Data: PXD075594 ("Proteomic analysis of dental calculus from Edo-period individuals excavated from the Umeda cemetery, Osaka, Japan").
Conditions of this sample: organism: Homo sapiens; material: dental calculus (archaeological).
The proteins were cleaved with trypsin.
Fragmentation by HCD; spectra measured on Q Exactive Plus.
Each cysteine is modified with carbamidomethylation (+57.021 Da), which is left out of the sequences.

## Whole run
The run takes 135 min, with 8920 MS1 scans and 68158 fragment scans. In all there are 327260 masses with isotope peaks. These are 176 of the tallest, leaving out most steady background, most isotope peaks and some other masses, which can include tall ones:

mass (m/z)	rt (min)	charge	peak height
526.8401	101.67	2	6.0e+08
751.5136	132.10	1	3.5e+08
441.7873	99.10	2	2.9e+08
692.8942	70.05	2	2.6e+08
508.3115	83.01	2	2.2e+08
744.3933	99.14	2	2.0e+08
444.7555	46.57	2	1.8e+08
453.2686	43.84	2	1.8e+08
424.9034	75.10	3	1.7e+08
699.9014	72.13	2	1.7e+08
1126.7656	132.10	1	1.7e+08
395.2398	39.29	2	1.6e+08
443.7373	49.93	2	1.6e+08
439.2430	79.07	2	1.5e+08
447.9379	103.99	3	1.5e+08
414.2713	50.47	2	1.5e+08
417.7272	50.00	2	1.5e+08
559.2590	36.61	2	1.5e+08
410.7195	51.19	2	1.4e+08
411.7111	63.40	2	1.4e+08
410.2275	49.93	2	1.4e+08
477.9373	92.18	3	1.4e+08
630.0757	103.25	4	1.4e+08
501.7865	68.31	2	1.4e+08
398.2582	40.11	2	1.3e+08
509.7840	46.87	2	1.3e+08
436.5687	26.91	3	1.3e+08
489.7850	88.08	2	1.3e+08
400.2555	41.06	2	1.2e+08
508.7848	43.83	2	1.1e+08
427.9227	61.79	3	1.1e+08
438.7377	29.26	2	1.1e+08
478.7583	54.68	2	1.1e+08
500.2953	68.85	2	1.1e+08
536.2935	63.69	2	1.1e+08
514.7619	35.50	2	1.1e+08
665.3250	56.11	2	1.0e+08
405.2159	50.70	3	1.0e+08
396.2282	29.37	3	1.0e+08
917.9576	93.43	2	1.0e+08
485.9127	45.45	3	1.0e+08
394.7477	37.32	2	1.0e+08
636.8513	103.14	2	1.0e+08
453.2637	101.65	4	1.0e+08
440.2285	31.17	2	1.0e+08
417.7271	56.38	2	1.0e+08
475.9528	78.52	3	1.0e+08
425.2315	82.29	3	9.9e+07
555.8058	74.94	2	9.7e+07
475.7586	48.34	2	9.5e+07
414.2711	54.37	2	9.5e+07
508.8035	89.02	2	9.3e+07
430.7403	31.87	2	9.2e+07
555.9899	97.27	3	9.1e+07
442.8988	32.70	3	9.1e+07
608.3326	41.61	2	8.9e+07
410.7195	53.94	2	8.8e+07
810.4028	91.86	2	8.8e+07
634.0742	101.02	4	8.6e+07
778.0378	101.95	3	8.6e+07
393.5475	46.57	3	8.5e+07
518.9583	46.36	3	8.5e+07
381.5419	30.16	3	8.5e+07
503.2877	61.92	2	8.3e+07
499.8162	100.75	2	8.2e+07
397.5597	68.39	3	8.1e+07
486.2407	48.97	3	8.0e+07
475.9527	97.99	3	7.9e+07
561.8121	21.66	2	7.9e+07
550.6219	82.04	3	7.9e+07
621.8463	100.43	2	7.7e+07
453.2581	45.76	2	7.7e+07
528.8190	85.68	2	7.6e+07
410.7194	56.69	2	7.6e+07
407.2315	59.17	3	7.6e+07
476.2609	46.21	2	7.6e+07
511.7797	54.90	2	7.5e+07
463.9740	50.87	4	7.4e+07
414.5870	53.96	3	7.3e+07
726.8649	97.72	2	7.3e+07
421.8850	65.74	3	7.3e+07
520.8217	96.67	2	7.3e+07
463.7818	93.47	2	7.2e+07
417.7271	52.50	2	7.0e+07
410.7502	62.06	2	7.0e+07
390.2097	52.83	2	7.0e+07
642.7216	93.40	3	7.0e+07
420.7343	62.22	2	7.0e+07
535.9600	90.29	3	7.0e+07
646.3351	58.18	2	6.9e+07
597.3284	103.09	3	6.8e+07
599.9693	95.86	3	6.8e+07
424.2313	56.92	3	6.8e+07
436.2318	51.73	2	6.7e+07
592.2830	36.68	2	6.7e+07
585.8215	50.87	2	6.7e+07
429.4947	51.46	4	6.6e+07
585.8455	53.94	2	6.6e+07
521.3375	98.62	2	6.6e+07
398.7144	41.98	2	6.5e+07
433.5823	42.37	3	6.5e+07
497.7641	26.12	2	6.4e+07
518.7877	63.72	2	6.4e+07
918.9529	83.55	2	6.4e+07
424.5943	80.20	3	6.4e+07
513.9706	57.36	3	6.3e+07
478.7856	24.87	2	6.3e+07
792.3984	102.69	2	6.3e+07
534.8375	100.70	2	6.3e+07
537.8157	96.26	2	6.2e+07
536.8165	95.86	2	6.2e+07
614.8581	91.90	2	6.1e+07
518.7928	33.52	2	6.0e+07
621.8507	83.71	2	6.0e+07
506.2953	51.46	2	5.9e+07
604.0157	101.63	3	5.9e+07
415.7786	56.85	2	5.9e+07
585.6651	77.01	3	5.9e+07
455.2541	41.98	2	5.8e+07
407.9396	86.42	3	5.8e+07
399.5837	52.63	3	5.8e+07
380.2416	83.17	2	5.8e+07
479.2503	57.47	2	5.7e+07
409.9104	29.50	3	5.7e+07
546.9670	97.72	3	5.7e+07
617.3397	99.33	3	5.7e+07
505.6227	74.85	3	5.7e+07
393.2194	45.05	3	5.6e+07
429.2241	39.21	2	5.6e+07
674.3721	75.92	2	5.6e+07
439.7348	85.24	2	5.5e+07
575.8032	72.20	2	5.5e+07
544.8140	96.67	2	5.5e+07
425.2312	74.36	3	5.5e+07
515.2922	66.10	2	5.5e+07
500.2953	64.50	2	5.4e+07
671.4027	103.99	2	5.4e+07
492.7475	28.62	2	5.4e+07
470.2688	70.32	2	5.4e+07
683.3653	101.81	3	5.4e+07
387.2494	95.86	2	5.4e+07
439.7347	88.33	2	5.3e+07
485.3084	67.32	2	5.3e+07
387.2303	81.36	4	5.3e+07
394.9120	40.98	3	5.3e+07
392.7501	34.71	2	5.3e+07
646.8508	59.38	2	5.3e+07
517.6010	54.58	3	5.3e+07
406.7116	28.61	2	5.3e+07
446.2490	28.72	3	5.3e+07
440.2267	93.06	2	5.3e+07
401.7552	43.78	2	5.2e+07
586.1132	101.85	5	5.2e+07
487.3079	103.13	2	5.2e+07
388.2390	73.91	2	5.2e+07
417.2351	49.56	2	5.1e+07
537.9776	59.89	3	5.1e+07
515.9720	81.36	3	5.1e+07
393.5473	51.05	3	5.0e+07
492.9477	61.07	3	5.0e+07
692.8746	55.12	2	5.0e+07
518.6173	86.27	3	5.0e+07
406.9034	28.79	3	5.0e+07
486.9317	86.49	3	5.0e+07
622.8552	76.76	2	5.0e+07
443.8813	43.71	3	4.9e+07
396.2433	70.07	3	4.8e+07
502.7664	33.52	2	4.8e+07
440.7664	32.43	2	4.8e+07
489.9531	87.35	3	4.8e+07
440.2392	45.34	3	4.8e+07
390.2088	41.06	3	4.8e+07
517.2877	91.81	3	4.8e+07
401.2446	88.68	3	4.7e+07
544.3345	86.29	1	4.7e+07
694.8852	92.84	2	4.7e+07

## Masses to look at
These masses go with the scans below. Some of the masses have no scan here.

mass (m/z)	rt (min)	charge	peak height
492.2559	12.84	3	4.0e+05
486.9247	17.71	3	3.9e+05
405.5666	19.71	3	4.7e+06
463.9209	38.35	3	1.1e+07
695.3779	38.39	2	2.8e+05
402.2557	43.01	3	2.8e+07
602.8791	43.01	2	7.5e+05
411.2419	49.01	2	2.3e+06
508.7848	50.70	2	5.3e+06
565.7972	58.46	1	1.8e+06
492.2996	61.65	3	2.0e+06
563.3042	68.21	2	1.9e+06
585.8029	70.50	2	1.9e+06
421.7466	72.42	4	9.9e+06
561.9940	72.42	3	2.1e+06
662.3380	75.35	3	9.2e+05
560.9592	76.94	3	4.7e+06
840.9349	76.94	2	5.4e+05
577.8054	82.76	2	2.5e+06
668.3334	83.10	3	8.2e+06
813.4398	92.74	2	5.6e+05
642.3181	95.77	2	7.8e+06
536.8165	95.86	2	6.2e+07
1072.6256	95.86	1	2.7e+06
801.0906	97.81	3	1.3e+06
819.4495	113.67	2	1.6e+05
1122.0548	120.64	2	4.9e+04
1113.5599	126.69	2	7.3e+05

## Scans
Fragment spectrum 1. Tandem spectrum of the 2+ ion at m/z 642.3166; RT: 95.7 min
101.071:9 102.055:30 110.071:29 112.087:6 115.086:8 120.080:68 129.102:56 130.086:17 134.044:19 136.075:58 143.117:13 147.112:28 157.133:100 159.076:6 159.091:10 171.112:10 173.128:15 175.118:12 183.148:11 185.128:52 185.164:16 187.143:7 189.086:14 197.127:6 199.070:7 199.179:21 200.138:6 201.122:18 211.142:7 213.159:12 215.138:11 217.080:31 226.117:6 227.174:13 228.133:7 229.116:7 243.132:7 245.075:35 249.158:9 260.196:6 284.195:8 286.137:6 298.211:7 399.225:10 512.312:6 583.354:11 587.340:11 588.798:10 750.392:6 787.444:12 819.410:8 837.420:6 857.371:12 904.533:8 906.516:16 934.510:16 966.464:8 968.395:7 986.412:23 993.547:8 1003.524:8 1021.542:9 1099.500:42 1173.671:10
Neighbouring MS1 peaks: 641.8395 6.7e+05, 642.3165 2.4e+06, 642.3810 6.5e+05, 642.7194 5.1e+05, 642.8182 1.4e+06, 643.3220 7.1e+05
Proposed sequence: ALLERFGFSED, high, 99%
Annotation:
* 102.055 = Imm-E
* 112.087 = Imm-R-NH3
* 120.080 = Imm-F
* 134.044 = y1
* 157.133 = a2
* 185.128 = b2
* 245.075 = y2-H2O
* 298.211 = b3
* 583.354 = b5
* 787.444 = b7
* 857.371 = y7
* 906.516 = a8
* 934.510 = b8
* 986.412 = y8
* 993.547 = a9
* 1003.524 = b9-H2O
* 1021.542 = b9
* 1099.500 = y9

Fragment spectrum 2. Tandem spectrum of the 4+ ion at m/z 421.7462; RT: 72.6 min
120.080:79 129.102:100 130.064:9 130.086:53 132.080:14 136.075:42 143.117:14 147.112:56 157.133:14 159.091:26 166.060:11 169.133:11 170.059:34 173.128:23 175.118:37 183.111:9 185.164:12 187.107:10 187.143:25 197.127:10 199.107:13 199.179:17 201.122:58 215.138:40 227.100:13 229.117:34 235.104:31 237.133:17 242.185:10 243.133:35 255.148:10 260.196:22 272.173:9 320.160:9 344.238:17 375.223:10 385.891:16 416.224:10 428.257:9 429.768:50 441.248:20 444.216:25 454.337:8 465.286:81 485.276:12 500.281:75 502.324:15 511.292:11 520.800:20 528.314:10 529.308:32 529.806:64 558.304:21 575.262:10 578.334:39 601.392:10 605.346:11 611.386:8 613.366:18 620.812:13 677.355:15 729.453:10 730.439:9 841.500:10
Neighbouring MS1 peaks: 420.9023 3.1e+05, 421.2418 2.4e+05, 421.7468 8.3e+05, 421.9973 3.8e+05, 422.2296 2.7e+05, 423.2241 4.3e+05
Proposed sequence: TLRGTPEAPRLAVFR, high, 99%
Annotation:
* 120.080 = Imm-F
* 175.118 = y1
* 187.143 = a2
* 197.127 = b2-H2O
* 215.138 = b2
* 385.891 = y10+++
* 428.257 = b4
* 429.768 = y7++
* 465.286 = y8++
* 511.292 = b5-H2O
* 520.800 = y9-H2O++
* 528.314 = y14+++
* 529.308 = b5
* 529.806 = y9++
* 578.334 = y10++
* 841.500 = y7-NH3

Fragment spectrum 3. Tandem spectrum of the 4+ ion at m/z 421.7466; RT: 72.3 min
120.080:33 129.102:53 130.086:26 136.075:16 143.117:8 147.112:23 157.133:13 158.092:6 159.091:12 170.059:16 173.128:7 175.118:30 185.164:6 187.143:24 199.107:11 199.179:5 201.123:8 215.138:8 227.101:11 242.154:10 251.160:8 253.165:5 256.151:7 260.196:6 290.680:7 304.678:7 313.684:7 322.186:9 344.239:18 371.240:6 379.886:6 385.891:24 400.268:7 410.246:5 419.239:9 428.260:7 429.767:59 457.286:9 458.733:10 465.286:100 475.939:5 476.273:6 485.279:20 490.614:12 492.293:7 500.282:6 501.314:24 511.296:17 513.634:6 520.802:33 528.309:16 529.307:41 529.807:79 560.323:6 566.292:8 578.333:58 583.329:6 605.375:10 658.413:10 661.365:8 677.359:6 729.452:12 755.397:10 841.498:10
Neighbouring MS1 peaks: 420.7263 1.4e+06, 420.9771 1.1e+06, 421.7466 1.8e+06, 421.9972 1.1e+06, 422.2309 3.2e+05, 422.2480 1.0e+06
Same precursor as scan 2 and at about the same time. The peaks in common include scan 2's b5, y1, y7++, y8++, y9++, y10++, y10+++ and y14+++.
Proposed sequence: TLRGTPEAPRLAVFR, high, 99%
Annotation:
* 120.080 = Imm-F
* 158.092 = y1-NH3
* 175.118 = y1
* 187.143 = a2
* 199.107 = internal TP
* 215.138 = b2
* 227.101 = internal PE
* 256.151 = b5-H2O++
* 304.678 = b6-H2O++
* 313.684 = b6++
* 322.186 = y2
* 371.240 = b3
* 385.891 = y10+++
* 400.268 = a4
* 410.246 = b4-H2O
* 428.260 = b4
* 429.767 = y7++
* 465.286 = y8++
* 490.614 = y13+++
* 492.293 = y4
* 501.314 = a5
* 511.296 = b5-H2O
* 520.802 = y9-H2O++
* 528.309 = y14+++
* 529.307 = b5
* 529.807 = y9++
* 578.333 = y10++
* 605.375 = y5
* 755.397 = b7
* 841.498 = y7-NH3

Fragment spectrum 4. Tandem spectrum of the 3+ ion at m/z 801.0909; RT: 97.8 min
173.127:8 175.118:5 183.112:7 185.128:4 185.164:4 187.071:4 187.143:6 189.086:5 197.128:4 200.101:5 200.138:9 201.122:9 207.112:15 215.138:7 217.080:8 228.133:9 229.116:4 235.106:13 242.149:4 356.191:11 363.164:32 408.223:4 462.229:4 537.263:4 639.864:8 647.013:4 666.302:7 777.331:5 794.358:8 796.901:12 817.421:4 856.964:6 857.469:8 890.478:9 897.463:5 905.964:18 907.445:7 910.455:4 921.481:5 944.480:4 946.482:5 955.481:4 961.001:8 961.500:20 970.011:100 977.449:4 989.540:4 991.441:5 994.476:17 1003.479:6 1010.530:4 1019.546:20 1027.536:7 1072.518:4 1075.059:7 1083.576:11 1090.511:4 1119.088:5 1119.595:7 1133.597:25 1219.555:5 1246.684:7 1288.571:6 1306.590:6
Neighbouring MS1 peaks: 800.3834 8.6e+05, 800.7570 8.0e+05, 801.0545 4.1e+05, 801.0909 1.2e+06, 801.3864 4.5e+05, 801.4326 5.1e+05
Proposed sequence: YAQVPEVSFLRTYVREDTVK at M+1, fairly high, 90%
Annotation:
* 173.127 = internal TV-CO
* 183.112 = internal TV-H2O
* 189.086 = internal DT-CO
* 197.128 = internal VP
* 200.101 = internal AQ
* 200.138 = internal QV-CO
* 201.122 = internal TV
* 207.112 = a2
* 217.080 = internal DT
* 228.133 = internal QV
* 229.116 = internal EV
* 235.106 = b2
* 363.164 = b3
* 462.229 = b4
* 856.964 = y14++
* 857.469 = y14++ isotope
* 921.481 = y15++
* 961.001 = b16-H2O++
* 961.500 = b16-NH3++
* 970.011 = b16++
* 1003.479 = b9-H2O
* 1010.530 = y17-H2O++
* 1019.546 = y17++
* 1075.059 = y18-NH3++
* 1083.576 = y18++
* 1119.088 = y19++
* 1119.595 = y19++ isotope

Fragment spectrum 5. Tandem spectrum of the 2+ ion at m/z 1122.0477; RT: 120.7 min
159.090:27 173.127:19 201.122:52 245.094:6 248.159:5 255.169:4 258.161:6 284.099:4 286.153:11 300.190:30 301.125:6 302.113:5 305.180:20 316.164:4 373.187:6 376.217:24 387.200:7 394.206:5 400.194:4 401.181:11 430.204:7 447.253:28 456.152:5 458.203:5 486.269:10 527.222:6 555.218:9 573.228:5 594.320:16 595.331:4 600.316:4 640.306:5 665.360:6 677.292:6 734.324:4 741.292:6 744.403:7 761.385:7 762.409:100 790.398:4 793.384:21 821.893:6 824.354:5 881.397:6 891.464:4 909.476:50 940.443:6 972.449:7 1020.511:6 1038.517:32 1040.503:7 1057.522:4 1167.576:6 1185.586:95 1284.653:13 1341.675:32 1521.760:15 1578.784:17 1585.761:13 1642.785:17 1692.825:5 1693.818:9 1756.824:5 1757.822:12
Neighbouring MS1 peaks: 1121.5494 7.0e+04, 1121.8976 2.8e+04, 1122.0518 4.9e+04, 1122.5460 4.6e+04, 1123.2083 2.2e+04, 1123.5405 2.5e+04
Proposed sequence: TVVWN[Deamidated]GPM[Oxidation]GVFEFPAFAAGTK, medium, 70% or TVVWNGPM[Oxidation]GVFEFPAFAAGTK at M+1, very low, 15% or TVVWN[Deamidated]GP[Oxidation]MGVFEFPAFAAGTK, very low, 10%
Annotation for the leading candidate:
* 159.090 = Imm-W
* 173.127 = a2
* 201.122 = b2
* 245.094 = internal PM[Oxidation]
* 248.159 = y2
* 286.153 = internal VW
* 300.190 = b3
* 302.113 = internal WN[Deamidated]
* 305.180 = y3
* 316.164 = internal FPA
* 376.217 = y4
* 387.200 = internal PAFA
* 401.181 = internal VWN[Deamidated]
* 447.253 = y5
* 458.203 = internal VWN[Deamidated]G
* 486.269 = b4
* 594.320 = y6
* 640.306 = b6-H2O
* 665.360 = y7
* 677.292 = internal PM[Oxidation]GVFE
* 744.403 = y8-H2O
* 761.385 = y15-CH4SO++
* 762.409 = y8
* 793.384 = y15++
* 821.893 = y16++
* 891.464 = y9-H2O
* 909.476 = y9
* 940.443 = y18-CH4SO++
* 972.449 = y18++
* 1020.511 = y10-H2O
* 1038.517 = y10
* 1167.576 = y11-H2O
* 1185.586 = y11
* 1284.653 = y12
* 1341.675 = y13
* 1521.760 = y15-CH4SO
* 1578.784 = y16-CH4SO
* 1585.761 = y15
* 1642.785 = y16
* 1693.818 = y17-CH4SO
* 1757.822 = y17

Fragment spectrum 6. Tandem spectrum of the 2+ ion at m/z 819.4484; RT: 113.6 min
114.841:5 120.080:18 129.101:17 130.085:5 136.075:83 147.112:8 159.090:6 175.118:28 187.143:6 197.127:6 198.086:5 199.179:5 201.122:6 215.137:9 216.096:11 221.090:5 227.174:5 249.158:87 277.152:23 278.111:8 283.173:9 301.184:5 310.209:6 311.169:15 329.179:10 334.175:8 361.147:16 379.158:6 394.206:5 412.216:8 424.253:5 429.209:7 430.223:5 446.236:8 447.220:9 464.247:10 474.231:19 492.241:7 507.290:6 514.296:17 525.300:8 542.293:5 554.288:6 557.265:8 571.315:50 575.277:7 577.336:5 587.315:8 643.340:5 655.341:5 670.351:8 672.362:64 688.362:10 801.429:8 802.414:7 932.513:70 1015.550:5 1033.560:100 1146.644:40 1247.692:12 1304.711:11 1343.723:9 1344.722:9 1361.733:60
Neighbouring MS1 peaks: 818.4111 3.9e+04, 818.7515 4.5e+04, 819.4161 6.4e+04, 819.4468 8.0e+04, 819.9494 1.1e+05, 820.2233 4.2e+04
Proposed sequence: LYGGTLTLFTGPLER, high, 99%
Annotation:
* 120.080 = Imm-F
* 136.075 = Imm-Y
* 175.118 = y1
* 187.143 = internal TL-CO
* 197.127 = internal TL-H2O
* 198.086 = internal GGT-H2O
* 215.137 = internal TL
* 216.096 = internal GGT
* 221.090 = internal YG
* 249.158 = a2
* 277.152 = b2
* 278.111 = internal YGG
* 329.179 = internal GGTL
* 334.175 = b3
* 379.158 = internal YGGT
* 464.247 = a5
* 474.231 = b5-H2O
* 492.241 = b5
* 514.296 = y4
* 554.288 = y5-NH3
* 571.315 = y5
* 587.315 = b6-H2O
* 655.341 = y6-NH3
* 672.362 = y6
* 688.362 = b7-H2O
* 932.513 = y8
* 1015.550 = y9-H2O
* 1033.560 = y9
* 1146.644 = y10
* 1247.692 = y11
* 1304.711 = y12
* 1343.723 = y13-H2O
* 1344.722 = y13-H2O isotope
* 1361.733 = y13

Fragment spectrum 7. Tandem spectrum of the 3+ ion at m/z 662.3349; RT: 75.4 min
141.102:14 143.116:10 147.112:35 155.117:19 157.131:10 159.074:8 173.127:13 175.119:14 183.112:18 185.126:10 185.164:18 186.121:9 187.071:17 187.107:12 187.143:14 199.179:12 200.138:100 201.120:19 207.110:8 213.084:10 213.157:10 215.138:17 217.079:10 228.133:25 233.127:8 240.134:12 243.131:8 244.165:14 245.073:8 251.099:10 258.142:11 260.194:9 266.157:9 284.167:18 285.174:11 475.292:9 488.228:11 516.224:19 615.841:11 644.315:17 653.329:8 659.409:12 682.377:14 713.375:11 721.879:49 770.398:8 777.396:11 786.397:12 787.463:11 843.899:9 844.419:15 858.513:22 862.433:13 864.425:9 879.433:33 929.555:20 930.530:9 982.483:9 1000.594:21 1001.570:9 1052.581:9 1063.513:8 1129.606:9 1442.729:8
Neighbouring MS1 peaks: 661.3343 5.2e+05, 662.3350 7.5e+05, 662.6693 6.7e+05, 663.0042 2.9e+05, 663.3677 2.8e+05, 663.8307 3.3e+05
Proposed sequence: NIADEPDTEAAAQALTRAK, high, 99%
Annotation:
* 147.112 = y1
* 157.131 = internal IA-CO
* 159.074 = internal AD-CO
* 185.126 = internal IA
* 187.071 = internal AD
* 187.143 = internal LT-CO
* 200.138 = a2
* 201.120 = y2-NH3
* 213.084 = internal PD
* 215.138 = internal LT
* 217.079 = internal DT
* 228.133 = b2
* 475.292 = y4
* 615.841 = y12++
* 659.409 = y6
* 713.375 = y14-NH3++
* 721.879 = y14++
* 777.396 = y15-H2O++
* 786.397 = y15++
* 787.463 = y7
* 858.513 = y8
* 879.433 = y17++
* 929.555 = y9
* 1000.594 = y10

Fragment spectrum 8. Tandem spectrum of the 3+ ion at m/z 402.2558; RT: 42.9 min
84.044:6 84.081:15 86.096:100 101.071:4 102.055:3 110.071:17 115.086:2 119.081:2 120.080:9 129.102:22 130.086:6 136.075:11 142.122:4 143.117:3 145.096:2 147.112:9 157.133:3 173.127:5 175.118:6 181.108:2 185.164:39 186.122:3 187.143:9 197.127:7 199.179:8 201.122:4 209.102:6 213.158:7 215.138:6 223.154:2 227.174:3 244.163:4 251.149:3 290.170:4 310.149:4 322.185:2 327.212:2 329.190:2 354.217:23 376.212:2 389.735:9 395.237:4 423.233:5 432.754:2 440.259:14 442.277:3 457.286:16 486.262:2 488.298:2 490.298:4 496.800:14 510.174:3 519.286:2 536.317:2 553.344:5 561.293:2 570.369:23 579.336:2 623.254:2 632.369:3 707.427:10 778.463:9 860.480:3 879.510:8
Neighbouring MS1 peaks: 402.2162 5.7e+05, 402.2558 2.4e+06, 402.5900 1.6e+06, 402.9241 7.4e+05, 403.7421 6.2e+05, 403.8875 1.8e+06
Proposed sequence: VIITAHLGRPK, high, 99%
Annotation:
* 84.081 = Imm-K-NH3
* 86.096 = Imm-L/I
* 110.071 = Imm-H
* 129.102 = y1-H2O
* 130.086 = y1-NH3
* 147.112 = y1
* 181.108 = internal AH-CO
* 185.164 = a2
* 187.143 = internal IT-CO
* 197.127 = internal IT-H2O
* 199.179 = internal II-CO
* 209.102 = internal AH
* 213.158 = b2
* 215.138 = internal IT
* 223.154 = internal HL-CO
* 227.174 = internal II
* 244.163 = y2
* 251.149 = internal HL
* 310.149 = internal TAH
* 322.185 = internal AHL
* 327.212 = internal LGR
* 354.217 = y6++
* 389.735 = y7++
* 423.233 = internal ITAH
* 440.259 = y8++
* 457.286 = y4
* 496.800 = y9++
* 553.344 = y10++
* 570.369 = y5
* 707.427 = y6
* 778.463 = y7
* 879.510 = y8

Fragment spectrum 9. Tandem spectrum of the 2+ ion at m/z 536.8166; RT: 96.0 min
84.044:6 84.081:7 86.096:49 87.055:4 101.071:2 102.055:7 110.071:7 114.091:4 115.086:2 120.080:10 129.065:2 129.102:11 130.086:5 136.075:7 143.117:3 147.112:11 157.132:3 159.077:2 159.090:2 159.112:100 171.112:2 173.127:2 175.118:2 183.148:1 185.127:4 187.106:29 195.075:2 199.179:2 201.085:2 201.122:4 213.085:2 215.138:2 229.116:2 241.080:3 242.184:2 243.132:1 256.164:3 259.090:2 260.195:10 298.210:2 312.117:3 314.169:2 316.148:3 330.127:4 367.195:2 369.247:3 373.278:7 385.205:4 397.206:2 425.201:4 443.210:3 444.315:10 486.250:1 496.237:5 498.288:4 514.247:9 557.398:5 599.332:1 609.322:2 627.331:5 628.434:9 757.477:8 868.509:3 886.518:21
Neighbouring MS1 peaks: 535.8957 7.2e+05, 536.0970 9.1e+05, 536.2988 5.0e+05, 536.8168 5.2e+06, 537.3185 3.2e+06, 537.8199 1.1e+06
Proposed sequence: SVEEALAILK, high, 99%
Annotation:
* 84.044 = Imm-E-H2O
* 84.081 = Imm-K-NH3
* 86.096 = Imm-L/I
* 102.055 = Imm-E
* 129.102 = y1-H2O
* 130.086 = y1-NH3
* 147.112 = y1
* 157.132 = internal AL-CO
* 159.112 = a2
* 185.127 = internal AL
* 187.106 = b2
* 201.085 = internal EA
* 201.122 = internal VE-CO
* 229.116 = internal VE
* 241.080 = internal EE-H2O
* 242.184 = y2-H2O
* 256.164 = internal ALA
* 259.090 = internal EE
* 260.195 = y2
* 298.210 = internal LAI
* 312.117 = internal EEA-H2O
* 314.169 = internal EAL
* 316.148 = b3
* 330.127 = internal EEA
* 369.247 = internal ALAI
* 373.278 = y3
* 385.205 = internal EALA
* 443.210 = internal EEAL
* 444.315 = y4
* 557.398 = y5
* 628.434 = y6
* 757.477 = y7
* 868.509 = y8-H2O
* 886.518 = y8

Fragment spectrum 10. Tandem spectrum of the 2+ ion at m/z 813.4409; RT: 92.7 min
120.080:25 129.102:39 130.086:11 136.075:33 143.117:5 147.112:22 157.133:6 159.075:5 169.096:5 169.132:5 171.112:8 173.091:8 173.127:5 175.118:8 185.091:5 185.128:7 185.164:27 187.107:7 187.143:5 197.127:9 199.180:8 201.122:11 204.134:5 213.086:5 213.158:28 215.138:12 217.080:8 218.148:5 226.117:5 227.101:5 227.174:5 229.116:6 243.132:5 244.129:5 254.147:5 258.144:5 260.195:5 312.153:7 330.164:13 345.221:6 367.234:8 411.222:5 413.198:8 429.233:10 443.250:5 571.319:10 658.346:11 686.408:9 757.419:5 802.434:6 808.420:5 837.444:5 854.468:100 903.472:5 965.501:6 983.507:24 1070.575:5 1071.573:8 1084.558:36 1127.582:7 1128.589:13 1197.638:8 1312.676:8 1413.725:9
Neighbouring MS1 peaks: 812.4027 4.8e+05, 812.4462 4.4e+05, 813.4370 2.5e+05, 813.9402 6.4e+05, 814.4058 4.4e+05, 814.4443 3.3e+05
Proposed sequence: VLTDLTEPVSPELGR, high, 99%
Annotation:
* 143.117 = internal LG-CO
* 169.096 = internal VS-H2O
* 169.132 = internal PV-CO
* 171.112 = internal LG
* 175.118 = y1
* 185.091 = internal SP
* 185.164 = a2
* 187.107 = internal VS
* 187.143 = internal LT-CO
* 197.127 = internal PV
* 201.122 = internal DL-CO
* 213.158 = b2
* 215.138 = internal LT
* 217.080 = internal TD
* 227.101 = internal EP
* 229.116 = internal DL
* 243.132 = internal EL
* 312.153 = internal LTD-H2O
* 330.164 = internal LTD
* 345.221 = y3
* 411.222 = b4-H2O
* 413.198 = internal EPVS
* 429.233 = b4
* 443.250 = internal LTDL
* 571.319 = y5
* 658.346 = y6
* 757.419 = y7
* 837.444 = y8-NH3
* 854.468 = y8
* 965.501 = y9-H2O
* 983.507 = y9
* 1084.558 = y10
* 1197.638 = y11
* 1312.676 = y12
* 1413.725 = y13

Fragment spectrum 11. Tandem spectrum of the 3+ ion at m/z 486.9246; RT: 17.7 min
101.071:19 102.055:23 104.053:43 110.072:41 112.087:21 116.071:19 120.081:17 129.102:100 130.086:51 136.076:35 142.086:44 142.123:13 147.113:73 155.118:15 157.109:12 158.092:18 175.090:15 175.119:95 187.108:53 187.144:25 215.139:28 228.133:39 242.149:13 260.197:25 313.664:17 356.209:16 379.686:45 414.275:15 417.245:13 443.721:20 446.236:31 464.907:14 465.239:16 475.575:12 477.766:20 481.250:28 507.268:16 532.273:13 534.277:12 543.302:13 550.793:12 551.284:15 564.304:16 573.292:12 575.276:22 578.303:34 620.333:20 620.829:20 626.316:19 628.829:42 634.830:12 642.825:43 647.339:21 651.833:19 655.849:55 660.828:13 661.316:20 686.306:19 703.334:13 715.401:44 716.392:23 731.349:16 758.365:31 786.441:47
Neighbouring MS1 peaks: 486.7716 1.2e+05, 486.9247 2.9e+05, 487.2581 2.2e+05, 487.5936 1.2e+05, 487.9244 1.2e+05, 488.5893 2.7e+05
Proposed sequence: MARQRLQEAAER, fairly high, 95%
Annotation:
* 101.071 = Imm-Q
* 102.055 = Imm-E
* 104.053 = Imm-M
* 112.087 = Imm-R-NH3
* 157.109 = y1-H2O
* 158.092 = y1-NH3
* 175.090 = a2
* 175.119 = y1
* 313.664 = b5-NH3++
* 446.236 = y4
* 481.250 = parent-NH3+++
* 507.268 = b8++
* 534.277 = b9-NH3++
* 550.793 = y9++
* 575.276 = y5
* 578.303 = b10++
* 620.333 = y10-NH3++
* 620.829 = y10-NH3++ isotope
* 626.316 = b5-NH3
* 642.825 = b11++
* 655.849 = y11-NH3++
* 686.306 = y6-NH3
* 703.334 = y6

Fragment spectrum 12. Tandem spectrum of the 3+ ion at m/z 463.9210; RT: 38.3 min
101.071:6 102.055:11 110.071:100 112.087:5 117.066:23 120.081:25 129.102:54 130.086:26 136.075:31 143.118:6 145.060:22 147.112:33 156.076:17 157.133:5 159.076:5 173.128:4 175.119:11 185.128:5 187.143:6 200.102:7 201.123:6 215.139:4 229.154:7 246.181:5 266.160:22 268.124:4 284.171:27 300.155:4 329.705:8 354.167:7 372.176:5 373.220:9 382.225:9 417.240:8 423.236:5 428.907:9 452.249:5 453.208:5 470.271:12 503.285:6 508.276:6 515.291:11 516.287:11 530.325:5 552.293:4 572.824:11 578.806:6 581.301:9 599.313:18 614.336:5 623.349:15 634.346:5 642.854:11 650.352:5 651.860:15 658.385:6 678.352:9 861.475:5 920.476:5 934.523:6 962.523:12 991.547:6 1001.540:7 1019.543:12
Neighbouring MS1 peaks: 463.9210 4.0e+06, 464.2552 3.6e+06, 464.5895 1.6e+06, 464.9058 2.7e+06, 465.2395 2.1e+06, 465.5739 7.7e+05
Proposed sequence: SGTIRYIESVHK, high, 99%
Annotation:
* 102.055 = Imm-E
* 110.071 = Imm-H
* 112.087 = Imm-R-NH3
* 117.066 = a2
* 129.102 = y1-H2O
* 130.086 = y1-NH3
* 136.075 = Imm-Y
* 145.060 = b2
* 147.112 = y1
* 159.076 = internal GT
* 187.143 = internal TI-CO
* 215.139 = internal TI
* 266.160 = y2-H2O
* 284.171 = y2
* 453.208 = internal ESVH
* 470.271 = y4
* 515.291 = b5
* 516.287 = y8++
* 572.824 = y9++
* 581.301 = y5-H2O
* 599.313 = y5
* 623.349 = y10++
* 642.854 = y11-H2O++
* 651.860 = y11++
* 678.352 = b6
* 920.476 = b8

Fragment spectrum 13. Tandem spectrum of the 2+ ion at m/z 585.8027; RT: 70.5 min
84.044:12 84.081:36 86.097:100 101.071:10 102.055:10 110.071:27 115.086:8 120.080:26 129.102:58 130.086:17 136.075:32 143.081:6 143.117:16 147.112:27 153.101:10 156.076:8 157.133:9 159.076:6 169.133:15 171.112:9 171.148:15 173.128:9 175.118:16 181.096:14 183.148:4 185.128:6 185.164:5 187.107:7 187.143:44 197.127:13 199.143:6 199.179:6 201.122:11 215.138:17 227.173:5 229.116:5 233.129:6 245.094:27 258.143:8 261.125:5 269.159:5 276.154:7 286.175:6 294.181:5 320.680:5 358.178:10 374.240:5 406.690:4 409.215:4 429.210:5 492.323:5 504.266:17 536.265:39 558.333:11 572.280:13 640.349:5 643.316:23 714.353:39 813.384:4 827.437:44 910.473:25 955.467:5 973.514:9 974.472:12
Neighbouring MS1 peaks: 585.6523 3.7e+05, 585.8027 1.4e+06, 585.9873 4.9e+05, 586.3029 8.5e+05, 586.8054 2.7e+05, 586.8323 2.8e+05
Proposed sequence: VPM[Oxidation]LAAYAYR, high, 99%
Annotation:
* 86.097 = Imm-L/I
* 136.075 = Imm-Y
* 169.133 = a2
* 175.118 = y1
* 197.127 = b2
* 358.178 = internal PM[Oxidation]L
* 409.215 = y3
* 504.266 = y9-CH4SO++
* 536.265 = y9++
* 572.280 = y4
* 643.316 = y5
* 714.353 = y6
* 827.437 = y7
* 910.473 = y8-CH4SO
* 974.472 = y8

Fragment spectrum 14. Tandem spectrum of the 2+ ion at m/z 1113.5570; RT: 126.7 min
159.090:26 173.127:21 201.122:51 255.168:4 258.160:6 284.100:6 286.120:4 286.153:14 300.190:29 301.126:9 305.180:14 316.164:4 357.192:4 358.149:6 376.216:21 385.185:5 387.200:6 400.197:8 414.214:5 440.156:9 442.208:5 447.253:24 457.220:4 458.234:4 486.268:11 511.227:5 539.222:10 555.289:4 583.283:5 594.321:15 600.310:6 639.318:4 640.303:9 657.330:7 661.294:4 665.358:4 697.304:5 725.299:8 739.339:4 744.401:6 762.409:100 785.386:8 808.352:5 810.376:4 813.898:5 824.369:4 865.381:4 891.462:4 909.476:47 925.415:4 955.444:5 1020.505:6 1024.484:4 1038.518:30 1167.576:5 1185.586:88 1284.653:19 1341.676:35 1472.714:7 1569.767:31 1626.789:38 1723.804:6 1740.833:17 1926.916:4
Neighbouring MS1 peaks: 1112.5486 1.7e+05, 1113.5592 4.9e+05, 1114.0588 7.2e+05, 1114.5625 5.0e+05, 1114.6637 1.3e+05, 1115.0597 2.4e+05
Proposed sequence: TVVWNGPMGVFEFPAFAAGTK, high, 99%
Annotation:
* 159.090 = Imm-W
* 173.127 = a2
* 201.122 = b2
* 258.160 = internal VW-CO
* 286.120 = internal GPM
* 286.153 = internal VW
* 300.190 = b3
* 301.126 = internal WN
* 305.180 = y3
* 316.164 = internal FPA
* 358.149 = internal WNG
* 376.216 = y4
* 385.185 = internal PMGV
* 387.200 = internal PAFA
* 400.197 = internal VWN
* 447.253 = y5
* 458.234 = internal PAFAA
* 486.268 = b4
* 583.283 = b5-NH3
* 594.321 = y6
* 600.310 = b5
* 639.318 = b6-H2O
* 640.303 = b6-NH3
* 657.330 = b6
* 661.294 = internal PMGVFE
* 665.358 = y7
* 744.401 = y8-H2O
* 762.409 = y8
* 785.386 = y15++
* 813.898 = y16++
* 891.462 = y9-H2O
* 909.476 = y9
* 925.415 = b9-NH3
* 955.444 = y18-NH3++
* 1020.505 = y10-H2O
* 1024.484 = b10-NH3
* 1038.518 = y10
* 1167.576 = y11-H2O
* 1185.586 = y11
* 1284.653 = y12
* 1341.676 = y13
* 1472.714 = y14
* 1569.767 = y15
* 1626.789 = y16
* 1723.804 = y17-NH3
* 1740.833 = y17
* 1926.916 = y18

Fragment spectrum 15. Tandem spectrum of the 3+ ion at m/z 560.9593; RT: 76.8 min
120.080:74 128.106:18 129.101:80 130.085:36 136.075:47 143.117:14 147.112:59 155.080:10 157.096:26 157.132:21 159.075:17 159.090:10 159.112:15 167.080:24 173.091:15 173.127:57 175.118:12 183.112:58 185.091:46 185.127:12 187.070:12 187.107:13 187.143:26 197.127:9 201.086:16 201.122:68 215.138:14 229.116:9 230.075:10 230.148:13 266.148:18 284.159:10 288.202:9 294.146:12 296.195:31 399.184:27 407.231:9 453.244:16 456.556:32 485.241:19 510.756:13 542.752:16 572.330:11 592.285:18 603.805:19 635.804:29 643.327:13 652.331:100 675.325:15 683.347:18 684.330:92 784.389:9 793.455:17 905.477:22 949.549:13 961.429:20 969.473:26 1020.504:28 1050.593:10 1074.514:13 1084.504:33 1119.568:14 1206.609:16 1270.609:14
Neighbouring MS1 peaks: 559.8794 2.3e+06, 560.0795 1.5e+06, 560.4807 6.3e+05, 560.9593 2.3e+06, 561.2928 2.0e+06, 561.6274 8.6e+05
Proposed sequence: EAIDAETGVFLRTEK at M+2, fairly high, 85%
Annotation:
* 120.080 = Imm-F
* 129.101 = y1-H2O
* 130.085 = y1-NH3
* 147.112 = y1
* 173.091 = a2
* 201.086 = b2
* 643.327 = b12-NH3++
* 683.347 = y12++
* 793.455 = y6
* 949.549 = y8
* 1050.593 = y9

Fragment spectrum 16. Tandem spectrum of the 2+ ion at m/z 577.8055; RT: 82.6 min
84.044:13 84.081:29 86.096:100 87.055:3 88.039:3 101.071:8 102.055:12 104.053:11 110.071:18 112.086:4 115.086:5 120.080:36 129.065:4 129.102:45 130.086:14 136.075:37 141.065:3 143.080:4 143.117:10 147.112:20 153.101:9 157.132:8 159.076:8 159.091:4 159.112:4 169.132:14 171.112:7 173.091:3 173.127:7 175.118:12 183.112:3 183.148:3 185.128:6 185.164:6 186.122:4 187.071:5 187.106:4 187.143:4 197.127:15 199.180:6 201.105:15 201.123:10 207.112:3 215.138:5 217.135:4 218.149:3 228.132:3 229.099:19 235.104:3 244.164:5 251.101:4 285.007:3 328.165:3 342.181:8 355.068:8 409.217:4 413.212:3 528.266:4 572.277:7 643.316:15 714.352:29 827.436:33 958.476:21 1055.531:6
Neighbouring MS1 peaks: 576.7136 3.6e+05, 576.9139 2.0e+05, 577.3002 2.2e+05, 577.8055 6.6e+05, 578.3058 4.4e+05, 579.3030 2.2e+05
Against scan 13, the neutral mass is about 15.99 Da lighter. Recurring here: that scan's b2, y1, y3, y4, y5, y6 and y7. Shifted by that mass, divided by the ion's charge: that scan's y8 to 958.476, y9++ to 528.266.
Proposed sequence: VPMLAAYAYR, high, 99%
Annotation:
* 86.096 = Imm-L/I
* 104.053 = Imm-M
* 112.086 = Imm-R-NH3
* 115.086 = internal AA-CO
* 136.075 = Imm-Y
* 143.080 = internal AA
* 157.132 = internal LA-CO
* 169.132 = a2
* 175.118 = y1
* 185.128 = internal LA
* 197.127 = b2
* 201.105 = internal PM-CO
* 207.112 = internal AY-CO
* 229.099 = internal PM
* 235.104 = internal AY
* 328.165 = b3
* 342.181 = internal PML
* 409.217 = y3
* 528.266 = y9++
* 572.277 = y4
* 643.316 = y5
* 714.352 = y6
* 827.436 = y7
* 958.476 = y8
* 1055.531 = y9

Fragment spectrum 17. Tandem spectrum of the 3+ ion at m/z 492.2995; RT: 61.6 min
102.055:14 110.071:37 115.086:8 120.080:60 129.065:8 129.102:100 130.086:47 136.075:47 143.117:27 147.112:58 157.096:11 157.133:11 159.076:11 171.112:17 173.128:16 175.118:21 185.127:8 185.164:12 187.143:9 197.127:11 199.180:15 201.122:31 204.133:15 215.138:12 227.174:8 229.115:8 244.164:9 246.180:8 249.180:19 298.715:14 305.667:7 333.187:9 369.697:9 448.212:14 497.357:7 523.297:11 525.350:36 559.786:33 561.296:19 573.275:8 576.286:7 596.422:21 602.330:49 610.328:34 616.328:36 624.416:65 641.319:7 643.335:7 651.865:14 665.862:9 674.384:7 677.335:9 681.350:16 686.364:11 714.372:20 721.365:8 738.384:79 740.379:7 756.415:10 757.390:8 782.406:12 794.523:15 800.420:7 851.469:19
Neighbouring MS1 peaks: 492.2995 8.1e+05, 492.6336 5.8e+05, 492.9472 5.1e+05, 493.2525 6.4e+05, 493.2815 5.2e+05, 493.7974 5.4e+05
Proposed sequence: GLRVVVLGASYRGK, high, 99%
Annotation:
* 129.102 = y1-H2O
* 130.086 = y1-NH3
* 136.075 = Imm-Y
* 143.117 = a2
* 147.112 = y1
* 171.112 = b2
* 204.133 = y2
* 305.667 = y5++
* 369.697 = y7++
* 497.357 = a5
* 523.297 = y4
* 525.350 = b5
* 596.422 = a6
* 610.328 = y5
* 624.416 = b6
* 721.365 = y7-NH3
* 738.384 = y7
* 794.523 = b8
* 851.469 = y8

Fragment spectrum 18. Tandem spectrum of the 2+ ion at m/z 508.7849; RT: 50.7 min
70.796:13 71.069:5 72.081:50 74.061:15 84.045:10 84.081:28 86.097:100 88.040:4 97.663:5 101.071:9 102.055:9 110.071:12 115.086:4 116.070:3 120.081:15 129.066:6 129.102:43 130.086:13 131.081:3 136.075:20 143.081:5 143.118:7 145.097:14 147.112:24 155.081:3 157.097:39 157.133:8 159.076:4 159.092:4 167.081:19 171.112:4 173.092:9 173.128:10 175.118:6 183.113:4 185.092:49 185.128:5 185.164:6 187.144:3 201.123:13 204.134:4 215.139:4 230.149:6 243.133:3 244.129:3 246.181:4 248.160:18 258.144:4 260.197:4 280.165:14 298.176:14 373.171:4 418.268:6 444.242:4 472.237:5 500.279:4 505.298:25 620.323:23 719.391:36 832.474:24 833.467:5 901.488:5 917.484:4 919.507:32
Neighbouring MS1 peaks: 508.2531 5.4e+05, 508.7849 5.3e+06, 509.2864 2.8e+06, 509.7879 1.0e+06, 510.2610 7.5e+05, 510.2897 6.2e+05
Proposed sequence: PSIVDSGLTK, high, 99%
Annotation:
* 72.081 = Imm-V
* 74.061 = Imm-T
* 84.081 = Imm-K-NH3
* 86.097 = Imm-L/I
* 88.040 = Imm-D
* 129.102 = y1-H2O
* 130.086 = y1-NH3
* 143.118 = internal GL-CO
* 147.112 = y1
* 157.097 = a2
* 167.081 = b2-H2O
* 171.112 = internal GL
* 173.128 = internal SI-CO
* 183.113 = internal SI-H2O
* 185.092 = b2
* 187.144 = internal LT-CO
* 201.123 = internal SI
* 215.139 = internal LT
* 230.149 = y2-H2O
* 248.160 = y2
* 258.144 = internal SGL
* 280.165 = b3-H2O
* 298.176 = b3
* 373.171 = internal DSGL
* 418.268 = y4
* 505.298 = y5
* 620.323 = y6
* 719.391 = y7
* 832.474 = y8
* 901.488 = y9-H2O
* 919.507 = y9

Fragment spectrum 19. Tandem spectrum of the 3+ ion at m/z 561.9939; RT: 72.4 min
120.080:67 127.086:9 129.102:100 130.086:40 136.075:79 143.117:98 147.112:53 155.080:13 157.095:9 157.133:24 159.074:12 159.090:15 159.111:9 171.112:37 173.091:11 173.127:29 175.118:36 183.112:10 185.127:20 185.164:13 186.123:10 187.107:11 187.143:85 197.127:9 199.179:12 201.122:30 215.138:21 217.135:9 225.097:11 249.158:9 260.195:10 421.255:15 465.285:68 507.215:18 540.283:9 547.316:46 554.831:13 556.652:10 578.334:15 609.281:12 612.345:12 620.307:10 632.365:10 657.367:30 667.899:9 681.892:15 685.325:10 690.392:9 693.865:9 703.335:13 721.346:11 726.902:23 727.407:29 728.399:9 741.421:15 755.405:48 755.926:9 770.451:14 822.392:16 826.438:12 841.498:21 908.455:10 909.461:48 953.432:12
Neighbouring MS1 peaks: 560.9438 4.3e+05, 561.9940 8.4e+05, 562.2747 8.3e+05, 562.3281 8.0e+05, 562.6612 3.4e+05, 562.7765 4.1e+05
Same neutral mass as scan 3, in a different charge state and at about the same time. The peaks in common include that scan's b2, b7, y1, y8++ and y10++.
Proposed sequence: TLRGTPEAPRLAVFR, high, 99%
Annotation:
* 120.080 = Imm-F
* 175.118 = y1
* 186.123 = b3++
* 187.143 = a2
* 197.127 = b2-H2O
* 215.138 = b2
* 421.255 = y3
* 465.285 = y8++
* 578.334 = y10++
* 632.365 = b12++
* 657.367 = y12++
* 681.892 = b13++
* 726.902 = y13-NH3++
* 727.407 = a7
* 755.405 = b7
* 826.438 = b8
* 841.498 = y7-NH3

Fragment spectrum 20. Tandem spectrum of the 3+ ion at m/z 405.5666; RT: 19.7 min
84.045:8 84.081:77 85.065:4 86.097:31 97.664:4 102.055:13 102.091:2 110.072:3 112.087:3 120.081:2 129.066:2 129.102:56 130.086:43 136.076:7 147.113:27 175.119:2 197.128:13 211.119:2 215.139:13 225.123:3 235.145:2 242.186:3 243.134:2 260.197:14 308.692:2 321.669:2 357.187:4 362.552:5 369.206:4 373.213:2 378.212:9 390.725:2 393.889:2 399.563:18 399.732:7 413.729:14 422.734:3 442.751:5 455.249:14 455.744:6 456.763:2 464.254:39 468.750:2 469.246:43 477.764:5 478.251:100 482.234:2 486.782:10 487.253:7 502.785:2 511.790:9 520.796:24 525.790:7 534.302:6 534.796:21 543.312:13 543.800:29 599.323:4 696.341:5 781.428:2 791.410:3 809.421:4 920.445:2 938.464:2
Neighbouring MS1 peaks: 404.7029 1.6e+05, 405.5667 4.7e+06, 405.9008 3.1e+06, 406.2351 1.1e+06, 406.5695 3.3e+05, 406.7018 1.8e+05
Proposed sequence: none found

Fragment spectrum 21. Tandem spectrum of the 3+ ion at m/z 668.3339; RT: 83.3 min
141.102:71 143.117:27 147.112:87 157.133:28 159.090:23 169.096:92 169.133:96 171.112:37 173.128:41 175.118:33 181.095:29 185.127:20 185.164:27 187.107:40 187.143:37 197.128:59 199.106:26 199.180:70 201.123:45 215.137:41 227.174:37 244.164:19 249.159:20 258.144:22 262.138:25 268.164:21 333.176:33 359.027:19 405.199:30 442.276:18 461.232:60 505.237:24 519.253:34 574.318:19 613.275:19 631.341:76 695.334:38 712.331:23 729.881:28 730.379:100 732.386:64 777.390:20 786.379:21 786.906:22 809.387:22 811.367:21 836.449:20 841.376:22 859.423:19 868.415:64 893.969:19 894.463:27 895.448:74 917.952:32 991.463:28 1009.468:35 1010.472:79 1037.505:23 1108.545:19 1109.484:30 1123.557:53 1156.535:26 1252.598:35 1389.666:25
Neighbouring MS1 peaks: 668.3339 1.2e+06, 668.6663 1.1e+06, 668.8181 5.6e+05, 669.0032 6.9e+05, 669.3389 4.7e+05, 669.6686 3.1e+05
Proposed sequence: no reliable match

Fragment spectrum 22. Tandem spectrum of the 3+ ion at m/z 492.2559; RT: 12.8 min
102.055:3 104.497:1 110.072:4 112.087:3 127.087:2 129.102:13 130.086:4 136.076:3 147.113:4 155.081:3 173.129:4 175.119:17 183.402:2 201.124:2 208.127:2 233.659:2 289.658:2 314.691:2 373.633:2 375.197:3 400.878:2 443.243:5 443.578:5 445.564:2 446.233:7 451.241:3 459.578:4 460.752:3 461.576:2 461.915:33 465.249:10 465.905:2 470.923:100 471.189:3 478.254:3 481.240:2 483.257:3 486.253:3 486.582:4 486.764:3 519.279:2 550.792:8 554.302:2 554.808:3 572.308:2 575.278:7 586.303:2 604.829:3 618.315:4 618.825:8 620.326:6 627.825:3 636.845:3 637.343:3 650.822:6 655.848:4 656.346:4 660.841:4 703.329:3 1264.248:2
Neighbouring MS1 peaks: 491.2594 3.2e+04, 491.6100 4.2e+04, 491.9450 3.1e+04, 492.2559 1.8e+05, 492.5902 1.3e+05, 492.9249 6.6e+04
Relative to scan 11, the neutral mass is about 15.99 Da heavier. Shared peaks include that scan's y1, y4, y5 and y6. Shifted by that mass, divided by the ion's charge: that scan's b10++ to 586.303, b11++ to 650.822.
Proposed sequence: M[Oxidation]ARQRLQEAAER, fairly high, 95%
Annotation:
* 102.055 = Imm-E
* 112.087 = Imm-R-NH3
* 155.081 = b2-CH4SO
* 175.119 = y1
* 375.197 = y3
* 443.243 = y11+++
* 443.578 = y11+++ isotope
* 446.233 = y4
* 470.923 = parent-CH4SO+++
* 478.254 = y8-NH3++
* 486.253 = parent-H2O+++
* 486.582 = parent-NH3+++
* 486.764 = y8++
* 550.792 = b9++
* 575.278 = y5
* 586.303 = b10++
* 620.326 = y10-NH3++
* 650.822 = b11++
* 655.848 = y11-NH3++
* 656.346 = y11-NH3++ isotope
* 703.329 = y6

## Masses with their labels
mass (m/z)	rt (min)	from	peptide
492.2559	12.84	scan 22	M[Oxidation]ARQRLQEAAER
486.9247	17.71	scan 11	MARQRLQEAAER
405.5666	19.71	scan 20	unknown
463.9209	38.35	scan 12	SGTIRYIESVHK
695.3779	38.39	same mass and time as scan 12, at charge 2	SGTIRYIESVHK
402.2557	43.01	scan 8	VIITAHLGRPK
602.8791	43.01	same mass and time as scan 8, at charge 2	VIITAHLGRPK
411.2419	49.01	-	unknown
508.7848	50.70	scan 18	PSIVDSGLTK
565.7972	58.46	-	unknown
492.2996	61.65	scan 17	GLRVVVLGASYRGK
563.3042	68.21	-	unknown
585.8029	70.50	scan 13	VPM[Oxidation]LAAYAYR
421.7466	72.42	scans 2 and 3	TLRGTPEAPRLAVFR
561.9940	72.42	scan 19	TLRGTPEAPRLAVFR
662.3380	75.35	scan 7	NIADEPDTEAAAQALTRAK
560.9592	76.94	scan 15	EAIDAETGVFLRTEK at M+2
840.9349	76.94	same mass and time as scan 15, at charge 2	EAIDAETGVFLRTEK at M+2
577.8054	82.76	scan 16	VPMLAAYAYR
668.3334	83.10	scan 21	unknown
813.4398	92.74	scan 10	VLTDLTEPVSPELGR
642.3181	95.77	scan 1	ALLERFGFSED
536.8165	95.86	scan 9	SVEEALAILK
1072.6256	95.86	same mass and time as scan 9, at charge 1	SVEEALAILK
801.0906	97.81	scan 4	YAQVPEVSFLRTYVREDTVK at M+1
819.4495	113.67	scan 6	LYGGTLTLFTGPLER
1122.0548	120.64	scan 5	TVVWN[Deamidated]GPM[Oxidation]GVFEFPAFAAGTK (modification uncertain)
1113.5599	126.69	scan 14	TVVWNGPMGVFEFPAFAAGTK